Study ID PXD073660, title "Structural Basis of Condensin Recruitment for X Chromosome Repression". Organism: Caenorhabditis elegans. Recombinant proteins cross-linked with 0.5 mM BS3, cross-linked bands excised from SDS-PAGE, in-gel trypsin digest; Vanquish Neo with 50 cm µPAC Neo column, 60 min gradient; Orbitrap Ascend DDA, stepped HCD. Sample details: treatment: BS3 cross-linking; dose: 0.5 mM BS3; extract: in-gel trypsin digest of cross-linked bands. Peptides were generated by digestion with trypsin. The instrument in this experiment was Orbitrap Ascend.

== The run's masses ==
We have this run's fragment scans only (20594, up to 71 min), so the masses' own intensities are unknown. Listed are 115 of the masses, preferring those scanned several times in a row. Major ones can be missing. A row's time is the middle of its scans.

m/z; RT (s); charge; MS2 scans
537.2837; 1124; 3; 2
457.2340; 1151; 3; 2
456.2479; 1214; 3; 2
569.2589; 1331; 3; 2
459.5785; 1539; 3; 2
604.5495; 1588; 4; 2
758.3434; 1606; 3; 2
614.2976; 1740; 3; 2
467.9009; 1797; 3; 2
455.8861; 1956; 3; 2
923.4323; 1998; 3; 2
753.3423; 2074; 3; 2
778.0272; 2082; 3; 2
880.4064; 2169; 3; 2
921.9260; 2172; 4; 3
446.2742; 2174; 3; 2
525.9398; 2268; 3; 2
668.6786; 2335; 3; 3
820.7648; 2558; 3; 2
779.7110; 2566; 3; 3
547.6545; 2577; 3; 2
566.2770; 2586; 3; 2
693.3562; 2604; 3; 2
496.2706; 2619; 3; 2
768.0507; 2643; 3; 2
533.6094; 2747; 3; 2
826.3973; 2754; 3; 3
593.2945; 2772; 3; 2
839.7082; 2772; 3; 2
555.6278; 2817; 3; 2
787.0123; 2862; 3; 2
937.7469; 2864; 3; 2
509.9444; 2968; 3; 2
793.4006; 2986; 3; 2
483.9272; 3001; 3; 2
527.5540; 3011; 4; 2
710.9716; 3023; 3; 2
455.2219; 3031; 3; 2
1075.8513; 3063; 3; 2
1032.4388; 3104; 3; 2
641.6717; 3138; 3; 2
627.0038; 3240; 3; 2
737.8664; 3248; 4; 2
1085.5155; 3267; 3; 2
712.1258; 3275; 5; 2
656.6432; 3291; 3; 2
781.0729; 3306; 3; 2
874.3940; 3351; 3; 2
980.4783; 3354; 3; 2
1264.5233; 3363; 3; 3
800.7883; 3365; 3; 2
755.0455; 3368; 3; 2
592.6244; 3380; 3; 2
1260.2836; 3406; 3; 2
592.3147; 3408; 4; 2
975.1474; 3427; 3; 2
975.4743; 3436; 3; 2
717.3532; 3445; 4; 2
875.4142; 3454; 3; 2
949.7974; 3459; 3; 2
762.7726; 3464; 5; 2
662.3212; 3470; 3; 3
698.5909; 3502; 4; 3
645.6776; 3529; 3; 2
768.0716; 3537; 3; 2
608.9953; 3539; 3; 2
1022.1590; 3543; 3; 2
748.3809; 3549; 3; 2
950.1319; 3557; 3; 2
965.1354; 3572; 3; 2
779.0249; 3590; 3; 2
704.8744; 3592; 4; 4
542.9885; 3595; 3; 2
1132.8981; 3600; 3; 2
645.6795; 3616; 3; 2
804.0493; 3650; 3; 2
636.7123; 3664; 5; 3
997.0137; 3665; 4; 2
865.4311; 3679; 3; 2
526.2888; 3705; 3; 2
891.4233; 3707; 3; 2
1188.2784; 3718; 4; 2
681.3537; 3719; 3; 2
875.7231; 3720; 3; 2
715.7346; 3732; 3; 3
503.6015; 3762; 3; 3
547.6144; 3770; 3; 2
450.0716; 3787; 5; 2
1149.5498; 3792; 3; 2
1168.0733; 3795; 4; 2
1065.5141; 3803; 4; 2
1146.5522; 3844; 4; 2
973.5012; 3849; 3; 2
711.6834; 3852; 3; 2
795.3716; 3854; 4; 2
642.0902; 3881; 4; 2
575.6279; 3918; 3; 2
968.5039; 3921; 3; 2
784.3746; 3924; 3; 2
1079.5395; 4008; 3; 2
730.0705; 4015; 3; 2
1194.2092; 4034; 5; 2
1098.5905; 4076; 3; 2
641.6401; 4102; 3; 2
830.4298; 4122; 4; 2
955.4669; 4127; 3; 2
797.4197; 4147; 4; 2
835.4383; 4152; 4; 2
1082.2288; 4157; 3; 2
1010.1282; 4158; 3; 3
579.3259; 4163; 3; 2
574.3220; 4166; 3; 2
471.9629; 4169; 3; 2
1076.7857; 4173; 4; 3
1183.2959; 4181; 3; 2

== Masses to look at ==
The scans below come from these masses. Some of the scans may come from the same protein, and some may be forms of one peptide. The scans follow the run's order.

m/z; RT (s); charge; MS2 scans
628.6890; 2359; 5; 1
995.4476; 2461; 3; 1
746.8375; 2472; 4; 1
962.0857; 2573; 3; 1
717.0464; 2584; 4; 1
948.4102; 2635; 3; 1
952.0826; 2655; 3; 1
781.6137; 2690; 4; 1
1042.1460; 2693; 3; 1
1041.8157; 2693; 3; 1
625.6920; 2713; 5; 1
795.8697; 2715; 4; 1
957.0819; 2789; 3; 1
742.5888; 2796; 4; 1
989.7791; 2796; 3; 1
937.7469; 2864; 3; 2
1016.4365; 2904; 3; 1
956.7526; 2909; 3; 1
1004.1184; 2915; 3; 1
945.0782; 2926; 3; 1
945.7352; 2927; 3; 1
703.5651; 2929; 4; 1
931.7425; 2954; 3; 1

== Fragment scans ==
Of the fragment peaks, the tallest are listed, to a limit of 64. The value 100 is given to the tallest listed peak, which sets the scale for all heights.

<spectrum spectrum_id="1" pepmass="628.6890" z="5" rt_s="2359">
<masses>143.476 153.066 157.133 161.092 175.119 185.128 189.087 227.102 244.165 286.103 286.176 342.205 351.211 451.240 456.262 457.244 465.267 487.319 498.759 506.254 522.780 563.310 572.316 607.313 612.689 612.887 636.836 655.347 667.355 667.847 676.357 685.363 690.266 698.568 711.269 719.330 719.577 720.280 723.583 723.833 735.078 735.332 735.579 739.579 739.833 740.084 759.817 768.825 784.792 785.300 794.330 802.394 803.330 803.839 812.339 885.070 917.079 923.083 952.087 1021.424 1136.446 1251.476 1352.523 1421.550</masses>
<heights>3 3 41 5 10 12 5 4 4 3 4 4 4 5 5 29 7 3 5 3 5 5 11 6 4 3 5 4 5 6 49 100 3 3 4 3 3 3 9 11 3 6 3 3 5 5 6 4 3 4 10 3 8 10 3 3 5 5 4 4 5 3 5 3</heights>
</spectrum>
Marked peaks:
175.119	y1
487.319	y3
244.165	y3++
351.211	y5++
465.267	y7++
522.780	y8++
572.316	y9++
636.836	y10++
685.363	y11++
457.244	y11+++
506.254	y12+++
802.394	y13++
923.083	y23+++
952.087	y24+++
185.128	b2
286.176	b3
768.825	b14++
812.339	b15++
342.205	y5-H2O++
456.262	y7-H2O++
563.310	y9-H2O++
676.357	y11-H2O++
759.817	b14-H2O++
803.330	b15-H2O++
157.133	a2
161.092	TS-CO internal
189.087	TS internal
227.102	PE internal
803.839	b15-H2O++ isotope
Best match: ALTSDDDRPYADTDSM(+15.99)PEVDLDVDRRR
Estimated confidence: high, 99%
Runners-up: none found

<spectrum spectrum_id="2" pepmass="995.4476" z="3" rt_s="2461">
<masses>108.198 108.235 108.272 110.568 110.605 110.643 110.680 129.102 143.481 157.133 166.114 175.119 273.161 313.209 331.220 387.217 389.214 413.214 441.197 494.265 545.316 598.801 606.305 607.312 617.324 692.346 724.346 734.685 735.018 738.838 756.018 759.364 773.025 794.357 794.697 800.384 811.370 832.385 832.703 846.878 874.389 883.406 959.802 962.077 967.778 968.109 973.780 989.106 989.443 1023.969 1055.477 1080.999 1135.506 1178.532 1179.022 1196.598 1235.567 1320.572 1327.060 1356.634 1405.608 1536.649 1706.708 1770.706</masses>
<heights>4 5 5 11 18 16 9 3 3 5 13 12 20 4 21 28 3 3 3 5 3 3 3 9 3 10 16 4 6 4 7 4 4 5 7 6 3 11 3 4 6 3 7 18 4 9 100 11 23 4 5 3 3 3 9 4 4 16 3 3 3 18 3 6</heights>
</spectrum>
Marked peaks:
175.119	y1
331.220	y2
166.114	y2++
545.316	y4
273.161	y4++
387.217	y6++
494.265	y8++
607.312	y10++
724.346	y12++
832.385	y14++
1055.477	y18++
874.389	b8
1320.572	b12
1536.649	b14
1770.706	b16
1327.060	b24++
313.209	y2-H2O
1196.598	y10-NH3
598.801	y10-NH3++
692.346	y12-CH4SO++
800.384	y14-CH4SO++
1706.708	b16-CH4SO
157.133	a2
973.780	precursor-CH4SO+++
989.106	precursor-H2O+++
989.443	precursor-NH3+++
441.197	PEVD internal
Best match: ALTSDDDRPYADTDSM(+15.99)PEVDLDVDRR at M+1
Estimated confidence: fairly high, 90%
Runners-up: none found

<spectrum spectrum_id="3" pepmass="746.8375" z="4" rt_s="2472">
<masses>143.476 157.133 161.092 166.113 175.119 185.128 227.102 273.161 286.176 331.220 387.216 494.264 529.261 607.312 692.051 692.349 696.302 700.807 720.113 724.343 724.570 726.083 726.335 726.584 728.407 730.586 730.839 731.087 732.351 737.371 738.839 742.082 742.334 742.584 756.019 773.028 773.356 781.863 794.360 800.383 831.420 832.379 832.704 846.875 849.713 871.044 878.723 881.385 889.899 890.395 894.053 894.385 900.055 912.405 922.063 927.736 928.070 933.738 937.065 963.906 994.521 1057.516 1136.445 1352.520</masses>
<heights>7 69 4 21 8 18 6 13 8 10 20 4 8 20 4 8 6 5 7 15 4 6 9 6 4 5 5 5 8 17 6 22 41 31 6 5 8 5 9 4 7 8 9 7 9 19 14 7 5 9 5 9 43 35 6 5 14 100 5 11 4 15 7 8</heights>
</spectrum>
Marked peaks:
175.119	y1
331.220	y2
166.113	y2++
273.161	y4++
387.216	y6++
494.264	y8++
607.312	y10++
724.343	y12++
781.863	y13++
832.379	y14++
889.899	y15++
756.019	y19+++
794.360	y20+++
832.704	y21+++
871.044	y22+++
900.055	y23+++
933.738	y24+++
185.128	b2
286.176	b3
937.065	b25+++
692.349	y12-CH4SO++
800.383	y14-CH4SO++
881.385	y15-NH3++
157.133	a2
730.586	precursor-CH4SO++++
742.082	precursor-H2O++++
742.334	precursor-NH3++++
227.102	PE internal
730.839	precursor-CH4SO++++ isotope
731.087	precursor-CH4SO++++ 2nd isotope
742.584	precursor-NH3++++ isotope
890.395	y15++ isotope
Best match: ALTSDDDRPYADTDSM(+15.99)PEVDLDVDRR at M+1
Estimated confidence: high, 99%
Runners-up: none found

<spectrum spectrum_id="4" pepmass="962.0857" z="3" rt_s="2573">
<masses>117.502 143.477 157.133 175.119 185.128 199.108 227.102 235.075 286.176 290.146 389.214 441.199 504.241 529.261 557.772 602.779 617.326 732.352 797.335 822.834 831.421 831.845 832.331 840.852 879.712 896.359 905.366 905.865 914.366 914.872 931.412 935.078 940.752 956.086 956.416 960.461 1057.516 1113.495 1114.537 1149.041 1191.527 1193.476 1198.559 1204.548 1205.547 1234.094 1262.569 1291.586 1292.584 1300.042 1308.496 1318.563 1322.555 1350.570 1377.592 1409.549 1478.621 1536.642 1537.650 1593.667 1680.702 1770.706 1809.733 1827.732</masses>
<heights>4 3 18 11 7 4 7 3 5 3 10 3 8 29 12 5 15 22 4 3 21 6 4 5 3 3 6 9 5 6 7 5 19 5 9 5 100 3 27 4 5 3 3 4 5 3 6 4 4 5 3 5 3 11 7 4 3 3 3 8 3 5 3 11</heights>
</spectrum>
Marked peaks:
175.119	y1
290.146	y2
389.214	y3
504.241	y4
617.326	y5
732.352	y6
831.421	y7
960.461	y8
1057.516	y9
529.261	y9++
1204.548	y10
602.779	y10++
1291.586	y11
1300.042	y22++
1350.570	y23++
185.128	b2
286.176	b3
931.412	b8
1191.527	b10
1262.569	b11
1377.592	b12
1593.667	b14
797.335	b14++
1680.702	b15
840.852	b15++
1827.732	b16
914.366	b16++
1318.563	y23-CH4SO++
831.845	b15-H2O++
1809.733	b16-H2O
905.366	b16-H2O++
905.865	b16-NH3++
157.133	a2
940.752	precursor-CH4SO+++
956.086	precursor-H2O+++
956.416	precursor-NH3+++
199.108	PE-CO internal
227.102	PE internal
235.075	SM(+15.99) internal
441.199	PEVD internal
914.872	b16++ isotope
1205.547	y10 isotope
1292.584	y11 isotope
Best match: ALTSDDD(+57.02)RPYADTDSM(+15.99)PEVDLDVDR
Estimated confidence: very low, 25%
Runners-up: ALTSDD(+57.02)DRPYADTDSM(+15.99)PEVDLDVDR - very low, 25%; ALTSD(+57.02)DDRPYADTDSM(+15.99)PEVDLDVDR - very low, 25%; anything else - very low, 25%
Localization is not certain.

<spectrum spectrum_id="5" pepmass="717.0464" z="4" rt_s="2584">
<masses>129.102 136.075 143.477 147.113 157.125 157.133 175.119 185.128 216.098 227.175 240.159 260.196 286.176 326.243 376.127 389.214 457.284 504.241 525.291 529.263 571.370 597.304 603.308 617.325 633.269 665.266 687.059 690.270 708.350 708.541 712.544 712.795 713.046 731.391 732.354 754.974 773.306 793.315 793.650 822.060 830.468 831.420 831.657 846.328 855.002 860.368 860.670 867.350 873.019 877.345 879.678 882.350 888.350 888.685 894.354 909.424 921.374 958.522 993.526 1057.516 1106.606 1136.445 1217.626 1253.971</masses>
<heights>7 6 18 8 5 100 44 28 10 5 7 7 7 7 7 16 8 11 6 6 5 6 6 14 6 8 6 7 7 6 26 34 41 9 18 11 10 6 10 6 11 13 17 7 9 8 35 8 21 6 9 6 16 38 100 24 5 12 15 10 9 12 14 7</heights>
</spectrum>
Against scan 1, the neutral mass is about 274.25 Da lighter. Shared peaks include scan 1's b2, b3 and y1. Shifted by that mass, divided by the ion's charge: that scan's y23+++ to 831.657 (y21+++ here), y24+++ to 860.670 (y22+++ here).
Marked peaks:
175.119	y1
389.214	y3
504.241	y4
617.325	y5
732.354	y6
831.420	y7
1057.516	y9
529.263	y9++
773.306	y13++
754.974	y19+++
793.315	y20+++
831.657	y21+++
860.670	y22+++
894.354	y23+++
185.128	b2
286.176	b3
157.133	a2
712.544	precursor-H2O++++
712.795	precursor-NH3++++
136.075	immonium Y
713.046	precursor-NH3++++ isotope
793.650	y20+++ isotope
Best match: ALTSDDDRPYADTDSM(+15.99)PEVDLDVDR + a calcium ion in place of two protons (+37.947 Da) (site open)
Estimated confidence: fairly high, 90%
Runners-up: none found

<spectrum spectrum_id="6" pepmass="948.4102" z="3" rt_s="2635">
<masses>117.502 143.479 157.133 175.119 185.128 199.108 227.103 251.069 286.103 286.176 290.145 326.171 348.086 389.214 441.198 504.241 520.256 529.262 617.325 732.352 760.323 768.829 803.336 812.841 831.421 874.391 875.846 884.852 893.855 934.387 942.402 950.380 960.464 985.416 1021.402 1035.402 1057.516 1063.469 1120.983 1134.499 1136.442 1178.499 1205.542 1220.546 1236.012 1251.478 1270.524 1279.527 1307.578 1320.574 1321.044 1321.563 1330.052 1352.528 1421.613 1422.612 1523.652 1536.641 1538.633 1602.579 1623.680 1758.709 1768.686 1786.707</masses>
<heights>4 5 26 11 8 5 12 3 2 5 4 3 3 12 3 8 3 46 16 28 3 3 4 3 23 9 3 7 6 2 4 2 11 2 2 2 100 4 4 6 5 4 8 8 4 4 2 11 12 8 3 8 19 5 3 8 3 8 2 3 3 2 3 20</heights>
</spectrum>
Against scan 5, this peptide measures about 21.95 Da lighter. The peaks in common include scan 5's y1, y3, y4, y5, y6, y7, y9 and y9++.
Marked peaks:
175.119	y1
290.145	y2
389.214	y3
504.241	y4
617.325	y5
732.352	y6
831.421	y7
960.464	y8
1057.516	y9
529.262	y9++
1220.546	y10
1307.578	y11
1422.612	y12
1523.652	y13
985.416	y17++
1063.469	y18++
1120.983	y19++
1178.499	y20++
1236.012	y21++
1279.527	y22++
1330.052	y23++
185.128	b2
286.176	b3
874.391	b8
1134.499	b10
1205.542	b11
1320.574	b12
1421.613	b13
1536.641	b14
768.829	b14++
1623.680	b15
1786.707	b16
893.855	b16++
520.256	y9-H2O++
1270.524	y22-H2O++
1321.044	y23-H2O++
803.336	b15-H2O++
1768.686	b16-H2O
884.852	b16-H2O++
157.133	a2
1758.709	a16
199.108	PE-CO internal
227.103	PE internal
251.069	SM(+31.99) internal
326.171	PEV internal
441.198	PEVD internal
Best match: ALTSDDDRPYADTDSM(+31.99)PEVDLDVDR
Estimated confidence: fairly high, 90%
Runners-up: none found

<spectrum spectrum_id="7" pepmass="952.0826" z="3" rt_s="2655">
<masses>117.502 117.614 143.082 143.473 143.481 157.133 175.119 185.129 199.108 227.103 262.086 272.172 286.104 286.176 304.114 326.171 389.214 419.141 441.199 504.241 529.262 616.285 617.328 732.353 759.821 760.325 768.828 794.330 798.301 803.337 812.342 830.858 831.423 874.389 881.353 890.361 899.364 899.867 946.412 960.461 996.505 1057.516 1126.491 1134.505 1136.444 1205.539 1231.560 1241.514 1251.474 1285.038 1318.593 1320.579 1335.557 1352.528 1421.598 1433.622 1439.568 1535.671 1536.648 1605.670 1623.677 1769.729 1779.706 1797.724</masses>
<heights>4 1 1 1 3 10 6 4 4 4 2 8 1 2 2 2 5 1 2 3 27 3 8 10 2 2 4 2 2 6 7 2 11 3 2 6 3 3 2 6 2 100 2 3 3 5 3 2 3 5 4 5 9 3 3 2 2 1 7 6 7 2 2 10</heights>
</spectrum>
Marked peaks: no assignments
Best match: no reliable match

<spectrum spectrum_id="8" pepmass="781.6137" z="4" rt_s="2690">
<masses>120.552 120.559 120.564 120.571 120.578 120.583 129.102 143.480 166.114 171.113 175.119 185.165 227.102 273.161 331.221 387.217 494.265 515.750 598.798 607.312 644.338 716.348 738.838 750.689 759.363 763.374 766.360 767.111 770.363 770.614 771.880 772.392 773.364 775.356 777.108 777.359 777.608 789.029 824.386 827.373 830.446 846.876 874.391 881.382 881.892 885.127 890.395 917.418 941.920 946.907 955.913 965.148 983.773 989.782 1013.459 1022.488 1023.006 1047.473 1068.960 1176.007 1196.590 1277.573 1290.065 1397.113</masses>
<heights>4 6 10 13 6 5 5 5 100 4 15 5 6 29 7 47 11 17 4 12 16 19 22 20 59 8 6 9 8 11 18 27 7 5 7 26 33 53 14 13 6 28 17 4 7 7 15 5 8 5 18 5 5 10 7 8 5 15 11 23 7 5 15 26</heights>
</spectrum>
Marked peaks:
175.119	y1
331.221	y2
166.114	y2++
273.161	y4++
387.217	y6++
494.265	y8++
607.312	y10++
716.348	y12++
824.386	y14++
881.892	y15++
917.418	y16++
1047.473	y18++
750.689	y19+++
789.029	y20+++
827.373	y21+++
989.782	y26+++
644.338	b6
759.363	b7
874.391	b8
515.750	b9++
738.838	b13++
846.876	b15++
890.395	b16++
955.913	b17++
1068.960	b19++
1176.007	b21++
1290.065	b23++
1397.113	b25++
983.773	b26+++
1196.590	y10-NH3
598.798	y10-NH3++
1013.459	b9-NH3
881.382	b16-H2O++
946.907	b17-H2O++
777.108	precursor-H2O++++
777.359	precursor-NH3++++
227.102	PE internal
777.608	precursor-NH3++++ isotope
Best match: RALTSDDDRPYADTDSMPEVDLDVDRR
Estimated confidence: high, 99%
Runners-up: none found

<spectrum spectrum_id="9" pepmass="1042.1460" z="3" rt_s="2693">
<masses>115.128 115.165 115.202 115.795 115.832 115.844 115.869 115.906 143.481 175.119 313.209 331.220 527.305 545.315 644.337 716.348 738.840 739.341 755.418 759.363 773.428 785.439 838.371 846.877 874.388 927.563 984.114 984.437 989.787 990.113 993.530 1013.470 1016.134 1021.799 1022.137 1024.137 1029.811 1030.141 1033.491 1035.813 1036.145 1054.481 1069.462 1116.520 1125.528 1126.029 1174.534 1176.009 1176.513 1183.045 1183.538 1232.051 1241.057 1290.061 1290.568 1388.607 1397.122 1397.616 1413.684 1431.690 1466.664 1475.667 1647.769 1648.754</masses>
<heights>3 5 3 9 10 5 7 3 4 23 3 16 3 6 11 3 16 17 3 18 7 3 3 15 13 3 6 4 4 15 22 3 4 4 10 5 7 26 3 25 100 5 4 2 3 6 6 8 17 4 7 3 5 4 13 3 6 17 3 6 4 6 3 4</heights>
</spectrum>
Marked peaks:
175.119	y1
331.220	y2
545.315	y4
773.428	y6
1431.690	y12
716.348	y12++
1647.769	y14
1125.528	y19++
1183.045	y20++
989.787	y26+++
644.337	b6
759.363	b7
874.388	b8
738.840	b13++
846.877	b15++
1176.009	b21++
1290.061	b23++
1397.122	b25++
313.209	y2-H2O
527.305	y4-H2O
755.418	y6-H2O
1413.684	y12-H2O
1116.520	y19-H2O++
1174.534	y20-NH3++
1232.051	y21-NH3++
1475.667	y26-NH3++
1013.470	b9-NH3
838.371	b15-NH3++
1388.607	b25-NH3++
1035.813	precursor-H2O+++
1036.145	precursor-NH3+++
739.341	b13++ isotope
990.113	y26+++ isotope
1126.029	y19++ isotope
1176.513	b21++ isotope
1183.538	y20++ isotope
1290.568	b23++ isotope
1397.616	b25++ isotope
Best match: RALTSDDDRPYADTDSMPEVDLDVDRR at M+1
Estimated confidence: fairly high, 90%
Runners-up: none found

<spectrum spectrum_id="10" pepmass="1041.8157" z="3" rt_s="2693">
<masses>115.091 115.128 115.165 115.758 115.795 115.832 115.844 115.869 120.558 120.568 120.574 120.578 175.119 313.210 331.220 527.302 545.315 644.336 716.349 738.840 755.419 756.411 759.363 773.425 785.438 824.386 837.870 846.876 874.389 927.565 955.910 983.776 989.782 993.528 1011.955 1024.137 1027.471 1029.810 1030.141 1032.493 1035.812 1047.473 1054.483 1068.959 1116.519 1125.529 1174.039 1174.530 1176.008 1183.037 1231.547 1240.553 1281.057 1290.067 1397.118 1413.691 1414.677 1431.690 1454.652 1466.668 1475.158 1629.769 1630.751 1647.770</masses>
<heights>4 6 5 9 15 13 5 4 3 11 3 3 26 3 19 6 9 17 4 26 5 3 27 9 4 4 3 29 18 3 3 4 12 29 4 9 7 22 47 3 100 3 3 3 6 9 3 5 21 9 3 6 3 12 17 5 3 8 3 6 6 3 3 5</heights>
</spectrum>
Same neutral mass as scan 8, in a different charge state and at about the same time. Recurring here: scan 8's b23++, b25++, y1, y2, y12++, y14++, y18++ and y26+++.
Marked peaks:
175.119	y1
331.220	y2
545.315	y4
773.425	y6
1431.690	y12
716.349	y12++
1647.770	y14
824.386	y14++
1047.473	y18++
1125.529	y19++
1183.037	y20++
1240.553	y21++
989.782	y26+++
644.336	b6
759.363	b7
874.389	b8
738.840	b13++
846.876	b15++
955.910	b17++
1068.959	b19++
1176.008	b21++
1290.067	b23++
1397.118	b25++
1475.158	b26++
313.210	y2-H2O
527.302	y4-H2O
755.419	y6-H2O
1116.519	y19-H2O++
1174.039	y20-H2O++
1174.530	y20-NH3++
1231.547	y21-H2O++
837.870	b15-H2O++
1281.057	b23-H2O++
1035.812	precursor-H2O+++
Best match: RALTSDDDRPYADTDSMPEVDLDVDRR
Estimated confidence: fairly high, 90%
Runners-up: none found

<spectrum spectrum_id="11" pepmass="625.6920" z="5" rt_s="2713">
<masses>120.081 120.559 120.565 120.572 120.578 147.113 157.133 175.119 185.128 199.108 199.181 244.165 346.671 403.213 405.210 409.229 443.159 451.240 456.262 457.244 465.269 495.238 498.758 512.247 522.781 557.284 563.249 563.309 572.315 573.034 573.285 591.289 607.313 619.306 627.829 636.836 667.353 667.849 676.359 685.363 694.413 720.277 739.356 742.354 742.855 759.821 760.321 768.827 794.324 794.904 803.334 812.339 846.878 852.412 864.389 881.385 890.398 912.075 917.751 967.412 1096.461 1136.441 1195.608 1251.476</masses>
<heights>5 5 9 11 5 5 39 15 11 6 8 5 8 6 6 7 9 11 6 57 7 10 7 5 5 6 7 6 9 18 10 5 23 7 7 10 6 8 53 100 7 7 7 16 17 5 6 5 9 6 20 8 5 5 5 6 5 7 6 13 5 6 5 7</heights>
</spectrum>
Marked peaks:
175.119	y1
244.165	y3++
465.269	y7++
522.781	y8++
572.315	y9++
636.836	y10++
685.363	y11++
457.244	y11+++
917.751	y23+++
185.128	b2
768.827	b14++
812.339	b15++
456.262	y7-H2O++
563.309	y9-H2O++
627.829	y10-H2O++
676.359	y11-H2O++
759.821	b14-H2O++
803.334	b15-H2O++
157.133	a2
760.321	b14-H2O++ isotope
Best match: ALTSDDDRPYADTDSMPEVDLDVDRRR at M+1
Estimated confidence: fairly high, 90%
Runners-up: none found

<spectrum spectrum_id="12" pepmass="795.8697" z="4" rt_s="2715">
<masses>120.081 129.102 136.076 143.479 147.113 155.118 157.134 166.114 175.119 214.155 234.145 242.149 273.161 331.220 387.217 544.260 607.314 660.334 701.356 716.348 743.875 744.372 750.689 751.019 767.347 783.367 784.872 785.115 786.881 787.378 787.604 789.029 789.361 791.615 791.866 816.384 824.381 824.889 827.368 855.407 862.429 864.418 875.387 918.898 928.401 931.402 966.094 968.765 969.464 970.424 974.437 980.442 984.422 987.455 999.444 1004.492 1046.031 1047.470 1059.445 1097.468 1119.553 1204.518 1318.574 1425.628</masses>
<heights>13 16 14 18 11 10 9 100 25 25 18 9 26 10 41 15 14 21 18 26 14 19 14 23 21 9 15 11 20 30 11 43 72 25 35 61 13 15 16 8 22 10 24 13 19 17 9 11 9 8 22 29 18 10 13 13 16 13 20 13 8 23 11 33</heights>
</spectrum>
Marked peaks:
175.119	y1
331.220	y2
166.114	y2++
273.161	y4++
387.217	y6++
607.314	y10++
716.348	y12++
824.381	y14++
1047.470	y18++
750.689	y19+++
789.029	y20+++
827.368	y21+++
701.356	b6
816.384	b7
931.402	b8
544.260	b9++
767.347	b13++
875.387	b15++
918.898	b16++
984.422	b17++
1097.468	b19++
1204.518	b21++
1318.574	b23++
1425.628	b25++
791.615	precursor-NH3++++
136.076	immonium Y
751.019	y19+++ isotope
789.361	y20+++ isotope
791.866	precursor-NH3++++ isotope
824.889	y14++ isotope
Best match: RALTSD(+57.02)DDRPYADTDSMPEVDLDVDRR
Estimated confidence: low, 40%
Runners-up: (+57.02)-RALTSDDDRPYADTDSMPEVDLDVDRR - very low, 15%; anything else - low, 45%
Localization is not certain.

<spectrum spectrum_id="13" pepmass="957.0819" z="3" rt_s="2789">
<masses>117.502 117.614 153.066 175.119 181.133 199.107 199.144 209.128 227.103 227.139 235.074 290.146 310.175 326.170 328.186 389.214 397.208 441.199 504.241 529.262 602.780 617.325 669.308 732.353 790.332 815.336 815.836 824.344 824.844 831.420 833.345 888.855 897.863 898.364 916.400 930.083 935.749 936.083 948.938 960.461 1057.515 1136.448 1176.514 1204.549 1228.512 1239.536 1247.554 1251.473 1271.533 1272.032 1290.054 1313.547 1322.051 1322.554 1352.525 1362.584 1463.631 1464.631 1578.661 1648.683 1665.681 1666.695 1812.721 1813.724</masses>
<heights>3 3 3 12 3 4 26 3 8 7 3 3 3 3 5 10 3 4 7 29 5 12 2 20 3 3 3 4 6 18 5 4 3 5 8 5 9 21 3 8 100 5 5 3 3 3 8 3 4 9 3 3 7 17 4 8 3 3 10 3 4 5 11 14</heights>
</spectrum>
Against scan 5, the neutral mass is about 4.07 Da heavier. The peaks in common include scan 5's y1, y3, y4, y5, y6, y7, y9 and y9++.
Marked peaks:
175.119	y1
290.146	y2
389.214	y3
504.241	y4
617.325	y5
732.353	y6
831.420	y7
960.461	y8
1057.515	y9
529.262	y9++
1204.549	y10
602.780	y10++
1271.533	y22++
1322.051	y23++
227.139	b2
328.186	b3
916.400	b8
1176.514	b10
1247.554	b11
1362.584	b12
1463.631	b13
1578.661	b14
1665.681	b15
833.345	b15++
1812.721	b16
1239.536	y22-CH4SO++
1290.054	y23-CH4SO++
1313.547	y23-NH3++
209.128	b2-H2O
310.175	b3-H2O
397.208	b4-H2O
824.344	b15-H2O++
897.863	b16-H2O++
199.144	a2
935.749	precursor-CH4SO+++
199.107	PE-CO internal
227.103	PE internal
235.074	SM(+15.99) internal
326.170	PEV internal
441.199	PEVD internal
669.308	PEVDLD internal
824.844	b15-H2O++ isotope
898.364	b16-H2O++ isotope
936.083	precursor-CH4SO+++ isotope
1272.032	y22++ isotope
1322.554	y23++ isotope
1464.631	b13 isotope
1666.695	b15 isotope
1813.724	b16 isotope
Best match: (+42.01)-ALTSDDDRPYADTDSM(+15.99)PEVDLDVDR
Estimated confidence: medium, 70%
Runners-up: anything else - very low, 30%

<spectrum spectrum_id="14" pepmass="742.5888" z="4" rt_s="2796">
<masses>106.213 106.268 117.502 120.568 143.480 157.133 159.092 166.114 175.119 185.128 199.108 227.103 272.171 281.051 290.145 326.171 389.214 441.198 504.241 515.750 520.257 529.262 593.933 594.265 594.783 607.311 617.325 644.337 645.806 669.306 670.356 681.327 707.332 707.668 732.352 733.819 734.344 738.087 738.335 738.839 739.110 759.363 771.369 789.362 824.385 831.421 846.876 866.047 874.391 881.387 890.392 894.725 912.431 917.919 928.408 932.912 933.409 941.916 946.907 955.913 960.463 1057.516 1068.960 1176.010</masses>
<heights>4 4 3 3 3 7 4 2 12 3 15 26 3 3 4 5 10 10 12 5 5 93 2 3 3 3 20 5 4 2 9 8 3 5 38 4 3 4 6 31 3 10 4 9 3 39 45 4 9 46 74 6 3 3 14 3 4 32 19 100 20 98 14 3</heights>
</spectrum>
Relative to scan 10, the neutral mass is about 156.10 Da lighter. Recurring here: that scan's b7, b8, b13++, b15++, b17++, b19++, b21++ and y1. Moved by the same mass: scan 10's y4 to 389.214 (y3 here), y6 to 617.325 (y5 here).
Marked peaks:
175.119	y1
290.145	y2
389.214	y3
504.241	y4
617.325	y5
732.352	y6
831.421	y7
960.463	y8
1057.516	y9
529.262	y9++
594.783	y10++
644.337	b6
759.363	b7
874.391	b8
515.750	b9++
645.806	b11++
681.327	b12++
738.839	b13++
789.362	b14++
846.876	b15++
890.392	b16++
593.933	b16+++
955.913	b17++
1068.960	b19++
1176.010	b21++
520.257	y9-H2O++
881.387	b16-H2O++
946.907	b17-H2O++
738.087	precursor-H2O++++
738.335	precursor-NH3++++
157.133	AL-CO internal
185.128	AL internal
199.108	PE-CO internal
227.103	PE internal
326.171	PEV internal
441.198	PEVD internal
669.306	PEVDLD internal
594.265	b16+++ isotope
Best match: RALTSDDDRPYADTDSMPEVDLDVDR
Estimated confidence: high, 99%
Runners-up: none found

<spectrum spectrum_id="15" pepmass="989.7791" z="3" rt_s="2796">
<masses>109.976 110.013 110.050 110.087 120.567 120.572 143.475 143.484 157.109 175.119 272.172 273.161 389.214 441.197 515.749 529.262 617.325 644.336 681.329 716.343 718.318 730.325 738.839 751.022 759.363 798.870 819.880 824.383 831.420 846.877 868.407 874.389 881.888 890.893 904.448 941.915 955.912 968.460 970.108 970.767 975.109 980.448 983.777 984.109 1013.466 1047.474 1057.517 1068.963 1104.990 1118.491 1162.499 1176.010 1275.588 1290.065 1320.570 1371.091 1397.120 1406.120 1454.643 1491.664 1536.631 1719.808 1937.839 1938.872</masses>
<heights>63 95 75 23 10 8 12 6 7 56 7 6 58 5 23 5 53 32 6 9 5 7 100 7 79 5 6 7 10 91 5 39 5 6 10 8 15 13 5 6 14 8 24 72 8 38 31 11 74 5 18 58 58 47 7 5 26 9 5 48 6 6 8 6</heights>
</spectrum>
The same neutral mass as scan 14, at another charge and at about the same time. Shared peaks include that scan's b19++, b21++, y1, y3, y5, y7, y9 and y9++.
Marked peaks:
175.119	y1
389.214	y3
617.325	y5
831.420	y7
1057.517	y9
529.262	y9++
1275.588	y11
1491.664	y13
1937.839	y17
1047.474	y18++
1104.990	y19++
1162.499	y20++
1406.120	y25++
644.336	b6
759.363	b7
874.389	b8
515.749	b9++
681.329	b12++
738.839	b13++
846.877	b15++
955.912	b17++
1068.963	b19++
1118.491	b20++
1176.010	b21++
1290.065	b23++
1397.120	b25++
157.109	y1-H2O
1013.466	b9-NH3
730.325	b13-NH3++
983.777	precursor-H2O+++
984.109	precursor-NH3+++
441.197	PEVD internal
Best match: RALTSDDDRPYADTDSMPEVDLDVDR
Estimated confidence: high, 99%
Runners-up: none found

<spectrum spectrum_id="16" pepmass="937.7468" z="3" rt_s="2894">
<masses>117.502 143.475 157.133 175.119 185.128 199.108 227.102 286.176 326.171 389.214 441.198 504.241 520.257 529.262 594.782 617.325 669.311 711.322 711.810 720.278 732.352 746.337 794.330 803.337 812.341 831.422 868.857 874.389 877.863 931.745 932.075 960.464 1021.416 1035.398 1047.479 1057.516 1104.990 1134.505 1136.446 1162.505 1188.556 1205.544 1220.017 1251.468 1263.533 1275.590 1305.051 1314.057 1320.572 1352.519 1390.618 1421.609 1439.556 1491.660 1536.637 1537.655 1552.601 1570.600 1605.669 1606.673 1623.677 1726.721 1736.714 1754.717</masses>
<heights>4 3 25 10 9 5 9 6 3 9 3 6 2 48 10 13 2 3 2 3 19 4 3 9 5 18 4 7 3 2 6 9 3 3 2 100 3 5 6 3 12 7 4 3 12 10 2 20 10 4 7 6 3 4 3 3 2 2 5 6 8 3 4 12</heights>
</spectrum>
Relative to scan 6, this peptide measures about 31.99 Da lighter. Recurring here: that scan's y3, y4, y5, y6, y7, y8, y9 and y9++. Moved by the same mass, divided by the ion's charge: scan 6's b16 to 1754.717, b16++ to 877.863, y10 to 1188.556, y11 to 1275.590, y12 to 1390.618.
Marked peaks:
175.119	y1
389.214	y3
504.241	y4
617.325	y5
732.352	y6
831.422	y7
960.464	y8
1057.516	y9
529.262	y9++
1188.556	y10
594.782	y10++
1275.590	y11
1390.618	y12
1491.660	y13
746.337	y13++
1047.479	y18++
1104.990	y19++
1162.505	y20++
1220.017	y21++
1263.533	y22++
1314.057	y23++
185.128	b2
286.176	b3
874.389	b8
1134.505	b10
1205.544	b11
1320.572	b12
1421.609	b13
1536.637	b14
1623.677	b15
812.341	b15++
1754.717	b16
877.863	b16++
520.257	y9-H2O++
1305.051	y23-H2O++
1605.669	b15-H2O
803.337	b15-H2O++
1736.714	b16-H2O
868.857	b16-H2O++
157.133	a2
1726.721	a16
931.745	precursor-H2O+++
932.075	precursor-NH3+++
199.108	PE-CO internal
227.102	PE internal
326.171	PEV internal
441.198	PEVD internal
669.311	PEVDLD internal
1606.673	b15-H2O isotope
Best match: ALTSDDDRPYADTDSMPEVDLDVDR
Estimated confidence: high, 99%
Runners-up: none found

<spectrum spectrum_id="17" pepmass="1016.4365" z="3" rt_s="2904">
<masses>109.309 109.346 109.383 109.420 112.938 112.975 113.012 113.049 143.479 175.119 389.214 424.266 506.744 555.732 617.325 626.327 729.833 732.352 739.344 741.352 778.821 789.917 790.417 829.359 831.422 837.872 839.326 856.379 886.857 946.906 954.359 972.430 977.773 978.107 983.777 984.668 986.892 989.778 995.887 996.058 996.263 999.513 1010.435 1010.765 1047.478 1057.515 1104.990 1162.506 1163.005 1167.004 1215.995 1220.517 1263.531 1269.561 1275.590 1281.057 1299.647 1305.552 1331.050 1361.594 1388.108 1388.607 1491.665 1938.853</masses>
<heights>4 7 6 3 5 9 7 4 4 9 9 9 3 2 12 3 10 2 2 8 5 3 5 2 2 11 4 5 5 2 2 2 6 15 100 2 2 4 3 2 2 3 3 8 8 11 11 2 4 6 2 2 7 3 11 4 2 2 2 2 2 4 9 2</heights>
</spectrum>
Compared with scan 14, this peptide measures about 79.96 Da heavier. Recurring here: scan 14's y1, y3, y5, y6, y7 and y9. Shifted by that mass, divided by the ion's charge: scan 14's b7 to 839.326, b8 to 954.359, b9++ to 555.732, b13++ to 778.821, b15++ to 886.857.
Marked peaks:
175.119	y1
389.214	y3
617.325	y5
732.352	y6
831.422	y7
1057.515	y9
1275.590	y11
1491.665	y13
1047.478	y18++
1104.990	y19++
1162.506	y20++
1263.531	y22++
839.326	b7
954.359	b8
555.732	b9++
778.821	b13++
886.857	b15++
995.887	b17++
1215.995	b21++
1361.594	y24-H3PO4++
424.266	b4-H3PO4
626.327	b6-H3PO4
741.352	b7-H3PO4
856.379	b8-H3PO4
506.744	b9-H3PO4++
729.833	b13-H3PO4++
837.872	b15-H3PO4++
946.906	b17-H3PO4++
986.892	b17-H2O++
1167.004	b21-H3PO4++
1281.057	b23-H3PO4++
1388.108	b25-H3PO4++
983.777	precursor-H3PO4+++
1010.435	precursor-H2O+++
1010.765	precursor-NH3+++
1163.005	y20++ isotope
1388.607	b25-H3PO4++ isotope
Best match: RALT(+79.97)SDDDRPYADTDSMPEVDLDVDR
Estimated confidence: fairly high, 90%
Runners-up: RALTS(+79.97)DDDRPYADTDSMPEVDLDVDR - very low, 5%
Localization is not certain.

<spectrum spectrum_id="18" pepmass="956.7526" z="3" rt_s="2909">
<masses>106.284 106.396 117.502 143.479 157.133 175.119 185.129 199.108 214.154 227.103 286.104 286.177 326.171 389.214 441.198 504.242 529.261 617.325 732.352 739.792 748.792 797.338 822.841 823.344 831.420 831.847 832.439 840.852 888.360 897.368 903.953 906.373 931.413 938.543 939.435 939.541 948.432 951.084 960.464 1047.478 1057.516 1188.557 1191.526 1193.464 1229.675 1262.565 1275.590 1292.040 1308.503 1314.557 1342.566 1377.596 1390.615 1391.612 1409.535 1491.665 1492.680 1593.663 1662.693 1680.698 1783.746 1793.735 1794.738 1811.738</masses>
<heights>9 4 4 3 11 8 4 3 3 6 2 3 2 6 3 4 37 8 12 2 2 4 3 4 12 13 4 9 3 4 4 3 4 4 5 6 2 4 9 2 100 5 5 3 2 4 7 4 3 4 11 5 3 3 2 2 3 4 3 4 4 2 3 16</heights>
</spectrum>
Marked peaks:
175.119	y1
389.214	y3
504.242	y4
617.325	y5
732.352	y6
831.420	y7
960.464	y8
1057.516	y9
529.261	y9++
1188.557	y10
1275.590	y11
1390.615	y12
1491.665	y13
1047.478	y18++
1292.040	y22++
1342.566	y23++
185.129	b2
286.177	b3
931.413	b8
1191.526	b10
1262.565	b11
1377.596	b12
1593.663	b14
797.338	b14++
1680.698	b15
840.852	b15++
1811.738	b16
906.373	b16++
1662.693	b15-H2O
831.847	b15-H2O++
1793.735	b16-H2O
897.368	b16-H2O++
157.133	a2
1783.746	a16
951.084	precursor-NH3+++
199.108	PE-CO internal
227.103	PE internal
326.171	PEV internal
441.198	PEVD internal
1391.612	y12 isotope
1492.680	y13 isotope
1794.738	b16-H2O isotope
Best match: ALTSDD(+57.02)DRPYADTDSMPEVDLDVDR
Estimated confidence: very low, 25%
Runners-up: ALTSDDD(+57.02)RPYADTDSMPEVDLDVDR - very low, 25%; ALTSD(+57.02)DDRPYADTDSMPEVDLDVDR - very low, 25%; anything else - very low, 25%
Localization is not certain.

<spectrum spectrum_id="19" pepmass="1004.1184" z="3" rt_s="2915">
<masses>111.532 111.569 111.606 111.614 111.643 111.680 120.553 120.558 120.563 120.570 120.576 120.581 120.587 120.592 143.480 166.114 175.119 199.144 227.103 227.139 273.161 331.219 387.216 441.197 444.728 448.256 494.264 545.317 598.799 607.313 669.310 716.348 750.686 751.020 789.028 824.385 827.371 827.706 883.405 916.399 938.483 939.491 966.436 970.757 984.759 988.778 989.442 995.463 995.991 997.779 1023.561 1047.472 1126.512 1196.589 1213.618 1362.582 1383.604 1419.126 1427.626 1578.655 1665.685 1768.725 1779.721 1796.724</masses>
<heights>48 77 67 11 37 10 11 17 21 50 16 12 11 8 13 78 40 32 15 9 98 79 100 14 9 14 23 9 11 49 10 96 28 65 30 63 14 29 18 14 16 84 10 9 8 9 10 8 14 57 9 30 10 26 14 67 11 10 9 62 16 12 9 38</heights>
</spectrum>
Marked peaks:
175.119	y1
331.219	y2
166.114	y2++
545.317	y4
273.161	y4++
387.216	y6++
444.728	y7++
494.264	y8++
1213.618	y10
607.313	y10++
716.348	y12++
824.385	y14++
1047.472	y18++
1196.589	y10-NH3
598.799	y10-NH3++
1383.604	y24-NH3++
1779.721	b16-H2O
441.197	PEVD internal
669.310	PEVDLD internal
Best match: (+43.01)-ALTSDDDRPYADTDSMPEVDLDVDRR
Estimated confidence: very low, 35%
Runners-up: anything else - medium, 65%

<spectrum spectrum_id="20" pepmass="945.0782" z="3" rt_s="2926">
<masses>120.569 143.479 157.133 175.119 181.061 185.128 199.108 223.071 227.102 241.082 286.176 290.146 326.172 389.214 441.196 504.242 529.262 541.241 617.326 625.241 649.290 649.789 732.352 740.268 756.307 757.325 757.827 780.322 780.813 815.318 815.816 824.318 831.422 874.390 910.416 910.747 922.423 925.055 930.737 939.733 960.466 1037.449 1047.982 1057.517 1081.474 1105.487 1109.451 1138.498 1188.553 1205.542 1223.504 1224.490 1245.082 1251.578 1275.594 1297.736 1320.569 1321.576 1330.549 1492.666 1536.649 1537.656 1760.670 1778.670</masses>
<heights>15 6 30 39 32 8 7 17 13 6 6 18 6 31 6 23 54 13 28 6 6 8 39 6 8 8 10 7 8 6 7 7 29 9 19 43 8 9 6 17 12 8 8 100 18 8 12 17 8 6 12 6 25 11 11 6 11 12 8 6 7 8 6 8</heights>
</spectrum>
Marked peaks: no assignments
Best match: no confident match

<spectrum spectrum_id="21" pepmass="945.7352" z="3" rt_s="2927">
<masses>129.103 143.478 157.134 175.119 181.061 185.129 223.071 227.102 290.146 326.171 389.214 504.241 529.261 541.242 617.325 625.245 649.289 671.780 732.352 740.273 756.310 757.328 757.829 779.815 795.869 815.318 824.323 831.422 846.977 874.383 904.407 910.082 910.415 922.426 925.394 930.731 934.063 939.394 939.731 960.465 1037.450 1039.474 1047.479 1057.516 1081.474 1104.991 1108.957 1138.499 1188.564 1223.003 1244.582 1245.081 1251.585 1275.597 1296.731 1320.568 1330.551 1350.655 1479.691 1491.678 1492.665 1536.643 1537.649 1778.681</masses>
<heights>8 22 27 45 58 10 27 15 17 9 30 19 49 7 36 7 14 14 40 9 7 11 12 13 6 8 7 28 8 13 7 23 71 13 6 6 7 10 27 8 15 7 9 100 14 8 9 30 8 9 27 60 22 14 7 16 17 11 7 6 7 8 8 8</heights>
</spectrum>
Compared with scan 16, this peptide measures about 23.97 Da heavier. Shared peaks include scan 16's y5, y6, y7, y8, y9, y9++, y10 and y11. Moved by the same mass, divided by the ion's charge: that scan's b15++ to 824.323, b16 to 1778.681.
Marked peaks:
175.119	y1
290.146	y2
389.214	y3
504.241	y4
617.325	y5
732.352	y6
831.422	y7
960.465	y8
1057.516	y9
529.261	y9++
1188.564	y10
1275.597	y11
185.129	b2
874.383	b8
824.323	b15++
1778.681	b16
815.318	b15-H2O++
157.134	a2
939.731	precursor-H2O+++
227.102	PE internal
326.171	PEV internal
Best match: ALTSDDDRPYADTDSMPEVDLDVDR plus an aluminium ion in place of three protons (+23.958 Da), site not determined
Estimated confidence: fairly high, 90%
Runners-up: none found

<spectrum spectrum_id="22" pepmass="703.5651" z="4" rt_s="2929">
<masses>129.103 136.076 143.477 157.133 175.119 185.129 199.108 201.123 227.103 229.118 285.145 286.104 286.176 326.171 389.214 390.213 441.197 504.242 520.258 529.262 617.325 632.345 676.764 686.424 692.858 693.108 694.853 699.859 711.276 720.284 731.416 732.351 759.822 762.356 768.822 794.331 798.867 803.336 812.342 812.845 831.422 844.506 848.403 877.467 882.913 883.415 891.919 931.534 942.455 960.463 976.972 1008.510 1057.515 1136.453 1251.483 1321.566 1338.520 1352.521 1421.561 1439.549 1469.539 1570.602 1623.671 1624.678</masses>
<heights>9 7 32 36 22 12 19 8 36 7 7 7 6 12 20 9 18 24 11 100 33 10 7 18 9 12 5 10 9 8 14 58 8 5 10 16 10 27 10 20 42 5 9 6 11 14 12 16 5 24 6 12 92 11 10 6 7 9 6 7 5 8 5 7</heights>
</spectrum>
The same neutral mass as scan 16, in a different charge state. Recurring here: scan 16's y3, y4, y5, y6, y7, y8, y9 and y9++.
Marked peaks:
175.119	y1
389.214	y3
504.242	y4
617.325	y5
732.351	y6
831.422	y7
960.463	y8
1057.515	y9
529.262	y9++
185.129	b2
286.176	b3
768.822	b14++
1623.671	b15
812.342	b15++
942.455	y8-H2O
520.258	y9-H2O++
759.822	b14-H2O++
803.336	b15-H2O++
157.133	a2
199.108	PE-CO internal
201.123	EV-CO internal
227.103	PE internal
229.118	EV internal
326.171	PEV internal
441.197	PEVD internal
136.076	immonium Y
812.845	b15++ isotope
1624.678	b15 isotope
Best match: ALTSDDDRPYADTDSMPEVDLDVDR
Estimated confidence: high, 99%
Runners-up: none found

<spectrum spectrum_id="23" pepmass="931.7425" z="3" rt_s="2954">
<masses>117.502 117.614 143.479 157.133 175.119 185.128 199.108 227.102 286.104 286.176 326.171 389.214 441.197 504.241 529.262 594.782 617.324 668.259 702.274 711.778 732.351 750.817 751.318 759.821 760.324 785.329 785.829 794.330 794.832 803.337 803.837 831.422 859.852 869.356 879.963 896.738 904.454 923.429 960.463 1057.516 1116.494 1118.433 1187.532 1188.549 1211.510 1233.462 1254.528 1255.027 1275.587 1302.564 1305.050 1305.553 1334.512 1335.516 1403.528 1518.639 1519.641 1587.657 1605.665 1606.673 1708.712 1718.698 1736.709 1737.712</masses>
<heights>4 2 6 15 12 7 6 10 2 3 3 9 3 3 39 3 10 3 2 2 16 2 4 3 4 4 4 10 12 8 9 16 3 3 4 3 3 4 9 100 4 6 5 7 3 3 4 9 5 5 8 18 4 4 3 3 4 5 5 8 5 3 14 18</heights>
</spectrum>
Marked peaks:
175.119	y1
389.214	y3
504.241	y4
617.324	y5
732.351	y6
831.422	y7
960.463	y8
1057.516	y9
529.262	y9++
1188.549	y10
594.782	y10++
1275.587	y11
1254.528	y22++
1305.050	y23++
185.128	b2
286.176	b3
1116.494	b10
1187.532	b11
1302.564	b12
1518.639	b14
759.821	b14++
1605.665	b15
803.337	b15++
1736.709	b16
1211.510	y21-NH3++
750.817	b14-H2O++
1587.657	b15-H2O
794.330	b15-H2O++
1718.698	b16-H2O
859.852	b16-H2O++
157.133	a2
1708.712	a16
199.108	PE-CO internal
227.102	PE internal
286.104	TS(-18.01)D internal
326.171	PEV internal
441.197	PEVD internal
751.318	b14-H2O++ isotope
760.324	b14++ isotope
794.832	b15-H2O++ isotope
803.837	b15++ isotope
1255.027	y22++ isotope
1305.553	y23++ isotope
1519.641	b14 isotope
1606.673	b15 isotope
1737.712	b16 isotope
Best match: ALTS(-18.01)DDDRPYADTDSMPEVDLDVDR
Estimated confidence: very low, 25%
Runners-up: ALTSDDD(-18.01)RPYADTDSMPEVDLDVDR - very low, 20%; ALTSD(-18.01)DDRPYADTDSMPEVDLDVDR - very low, 20%; ALTSDD(-18.01)DRPYADTDSMPEVDLDVDR - very low, 20%
Localization is not certain.

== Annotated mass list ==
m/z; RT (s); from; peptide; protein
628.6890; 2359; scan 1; ALTSDDDRPYADTDSM(+15.99)PEVDLDVDRRR; dpy-27
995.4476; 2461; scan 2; ALTSDDDRPYADTDSM(+15.99)PEVDLDVDRR at M+1; dpy-27
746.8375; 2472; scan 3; ALTSDDDRPYADTDSM(+15.99)PEVDLDVDRR at M+1; dpy-27
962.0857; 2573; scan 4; ALTSDDD(+57.02)RPYADTDSM(+15.99)PEVDLDVDR (only a guess); dpy-27, if the peptide is right
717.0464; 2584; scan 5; ALTSDDDRPYADTDSM(+15.99)PEVDLDVDR and a calcium ion in place of two protons (+37.947 Da), position not fixed by the fragments; dpy-27
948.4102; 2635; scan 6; ALTSDDDRPYADTDSM(+31.99)PEVDLDVDR; dpy-27
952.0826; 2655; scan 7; unknown; -
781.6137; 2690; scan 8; RALTSDDDRPYADTDSMPEVDLDVDRR; dpy-27
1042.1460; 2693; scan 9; RALTSDDDRPYADTDSMPEVDLDVDRR at M+1; dpy-27
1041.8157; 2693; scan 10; RALTSDDDRPYADTDSMPEVDLDVDRR; dpy-27
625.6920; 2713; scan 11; ALTSDDDRPYADTDSMPEVDLDVDRRR at M+1; dpy-27
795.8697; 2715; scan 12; RALTSD(+57.02)DDRPYADTDSMPEVDLDVDRR (only a guess); dpy-27, if the peptide is right
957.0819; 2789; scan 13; (+42.01)-ALTSDDDRPYADTDSM(+15.99)PEVDLDVDR (uncertain); dpy-27, if the peptide is right
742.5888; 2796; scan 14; RALTSDDDRPYADTDSMPEVDLDVDR; dpy-27
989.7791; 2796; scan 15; RALTSDDDRPYADTDSMPEVDLDVDR; dpy-27
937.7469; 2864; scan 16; ALTSDDDRPYADTDSMPEVDLDVDR; dpy-27
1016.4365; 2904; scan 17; RALT(+79.97)SDDDRPYADTDSMPEVDLDVDR (site uncertain); dpy-27
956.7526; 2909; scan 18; ALTSDD(+57.02)DRPYADTDSMPEVDLDVDR (only a guess); dpy-27, if the peptide is right
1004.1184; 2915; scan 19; (+43.01)-ALTSDDDRPYADTDSMPEVDLDVDRR (only a guess); dpy-27, if the peptide is right
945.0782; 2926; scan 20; unknown; -
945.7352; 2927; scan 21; ALTSDDDRPYADTDSMPEVDLDVDR plus an aluminium ion in place of three protons (+23.958 Da), site not determined; dpy-27
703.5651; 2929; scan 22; ALTSDDDRPYADTDSMPEVDLDVDR; dpy-27
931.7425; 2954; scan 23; ALTS(-18.01)DDDRPYADTDSMPEVDLDVDR (site uncertain); dpy-27

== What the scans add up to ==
- Scans 1, 2, 3, 5, 6, 8, 9, 10, 11, 14, 15, 16, 17, 21, 22 and 23: 5 peptides of Chromosome condensation protein dpy-27 (dpy-27, P48996). These scans cover residues 7-34 of its 1469 residues. Scans 4, 12, 13, 18 and 19 may belong here too.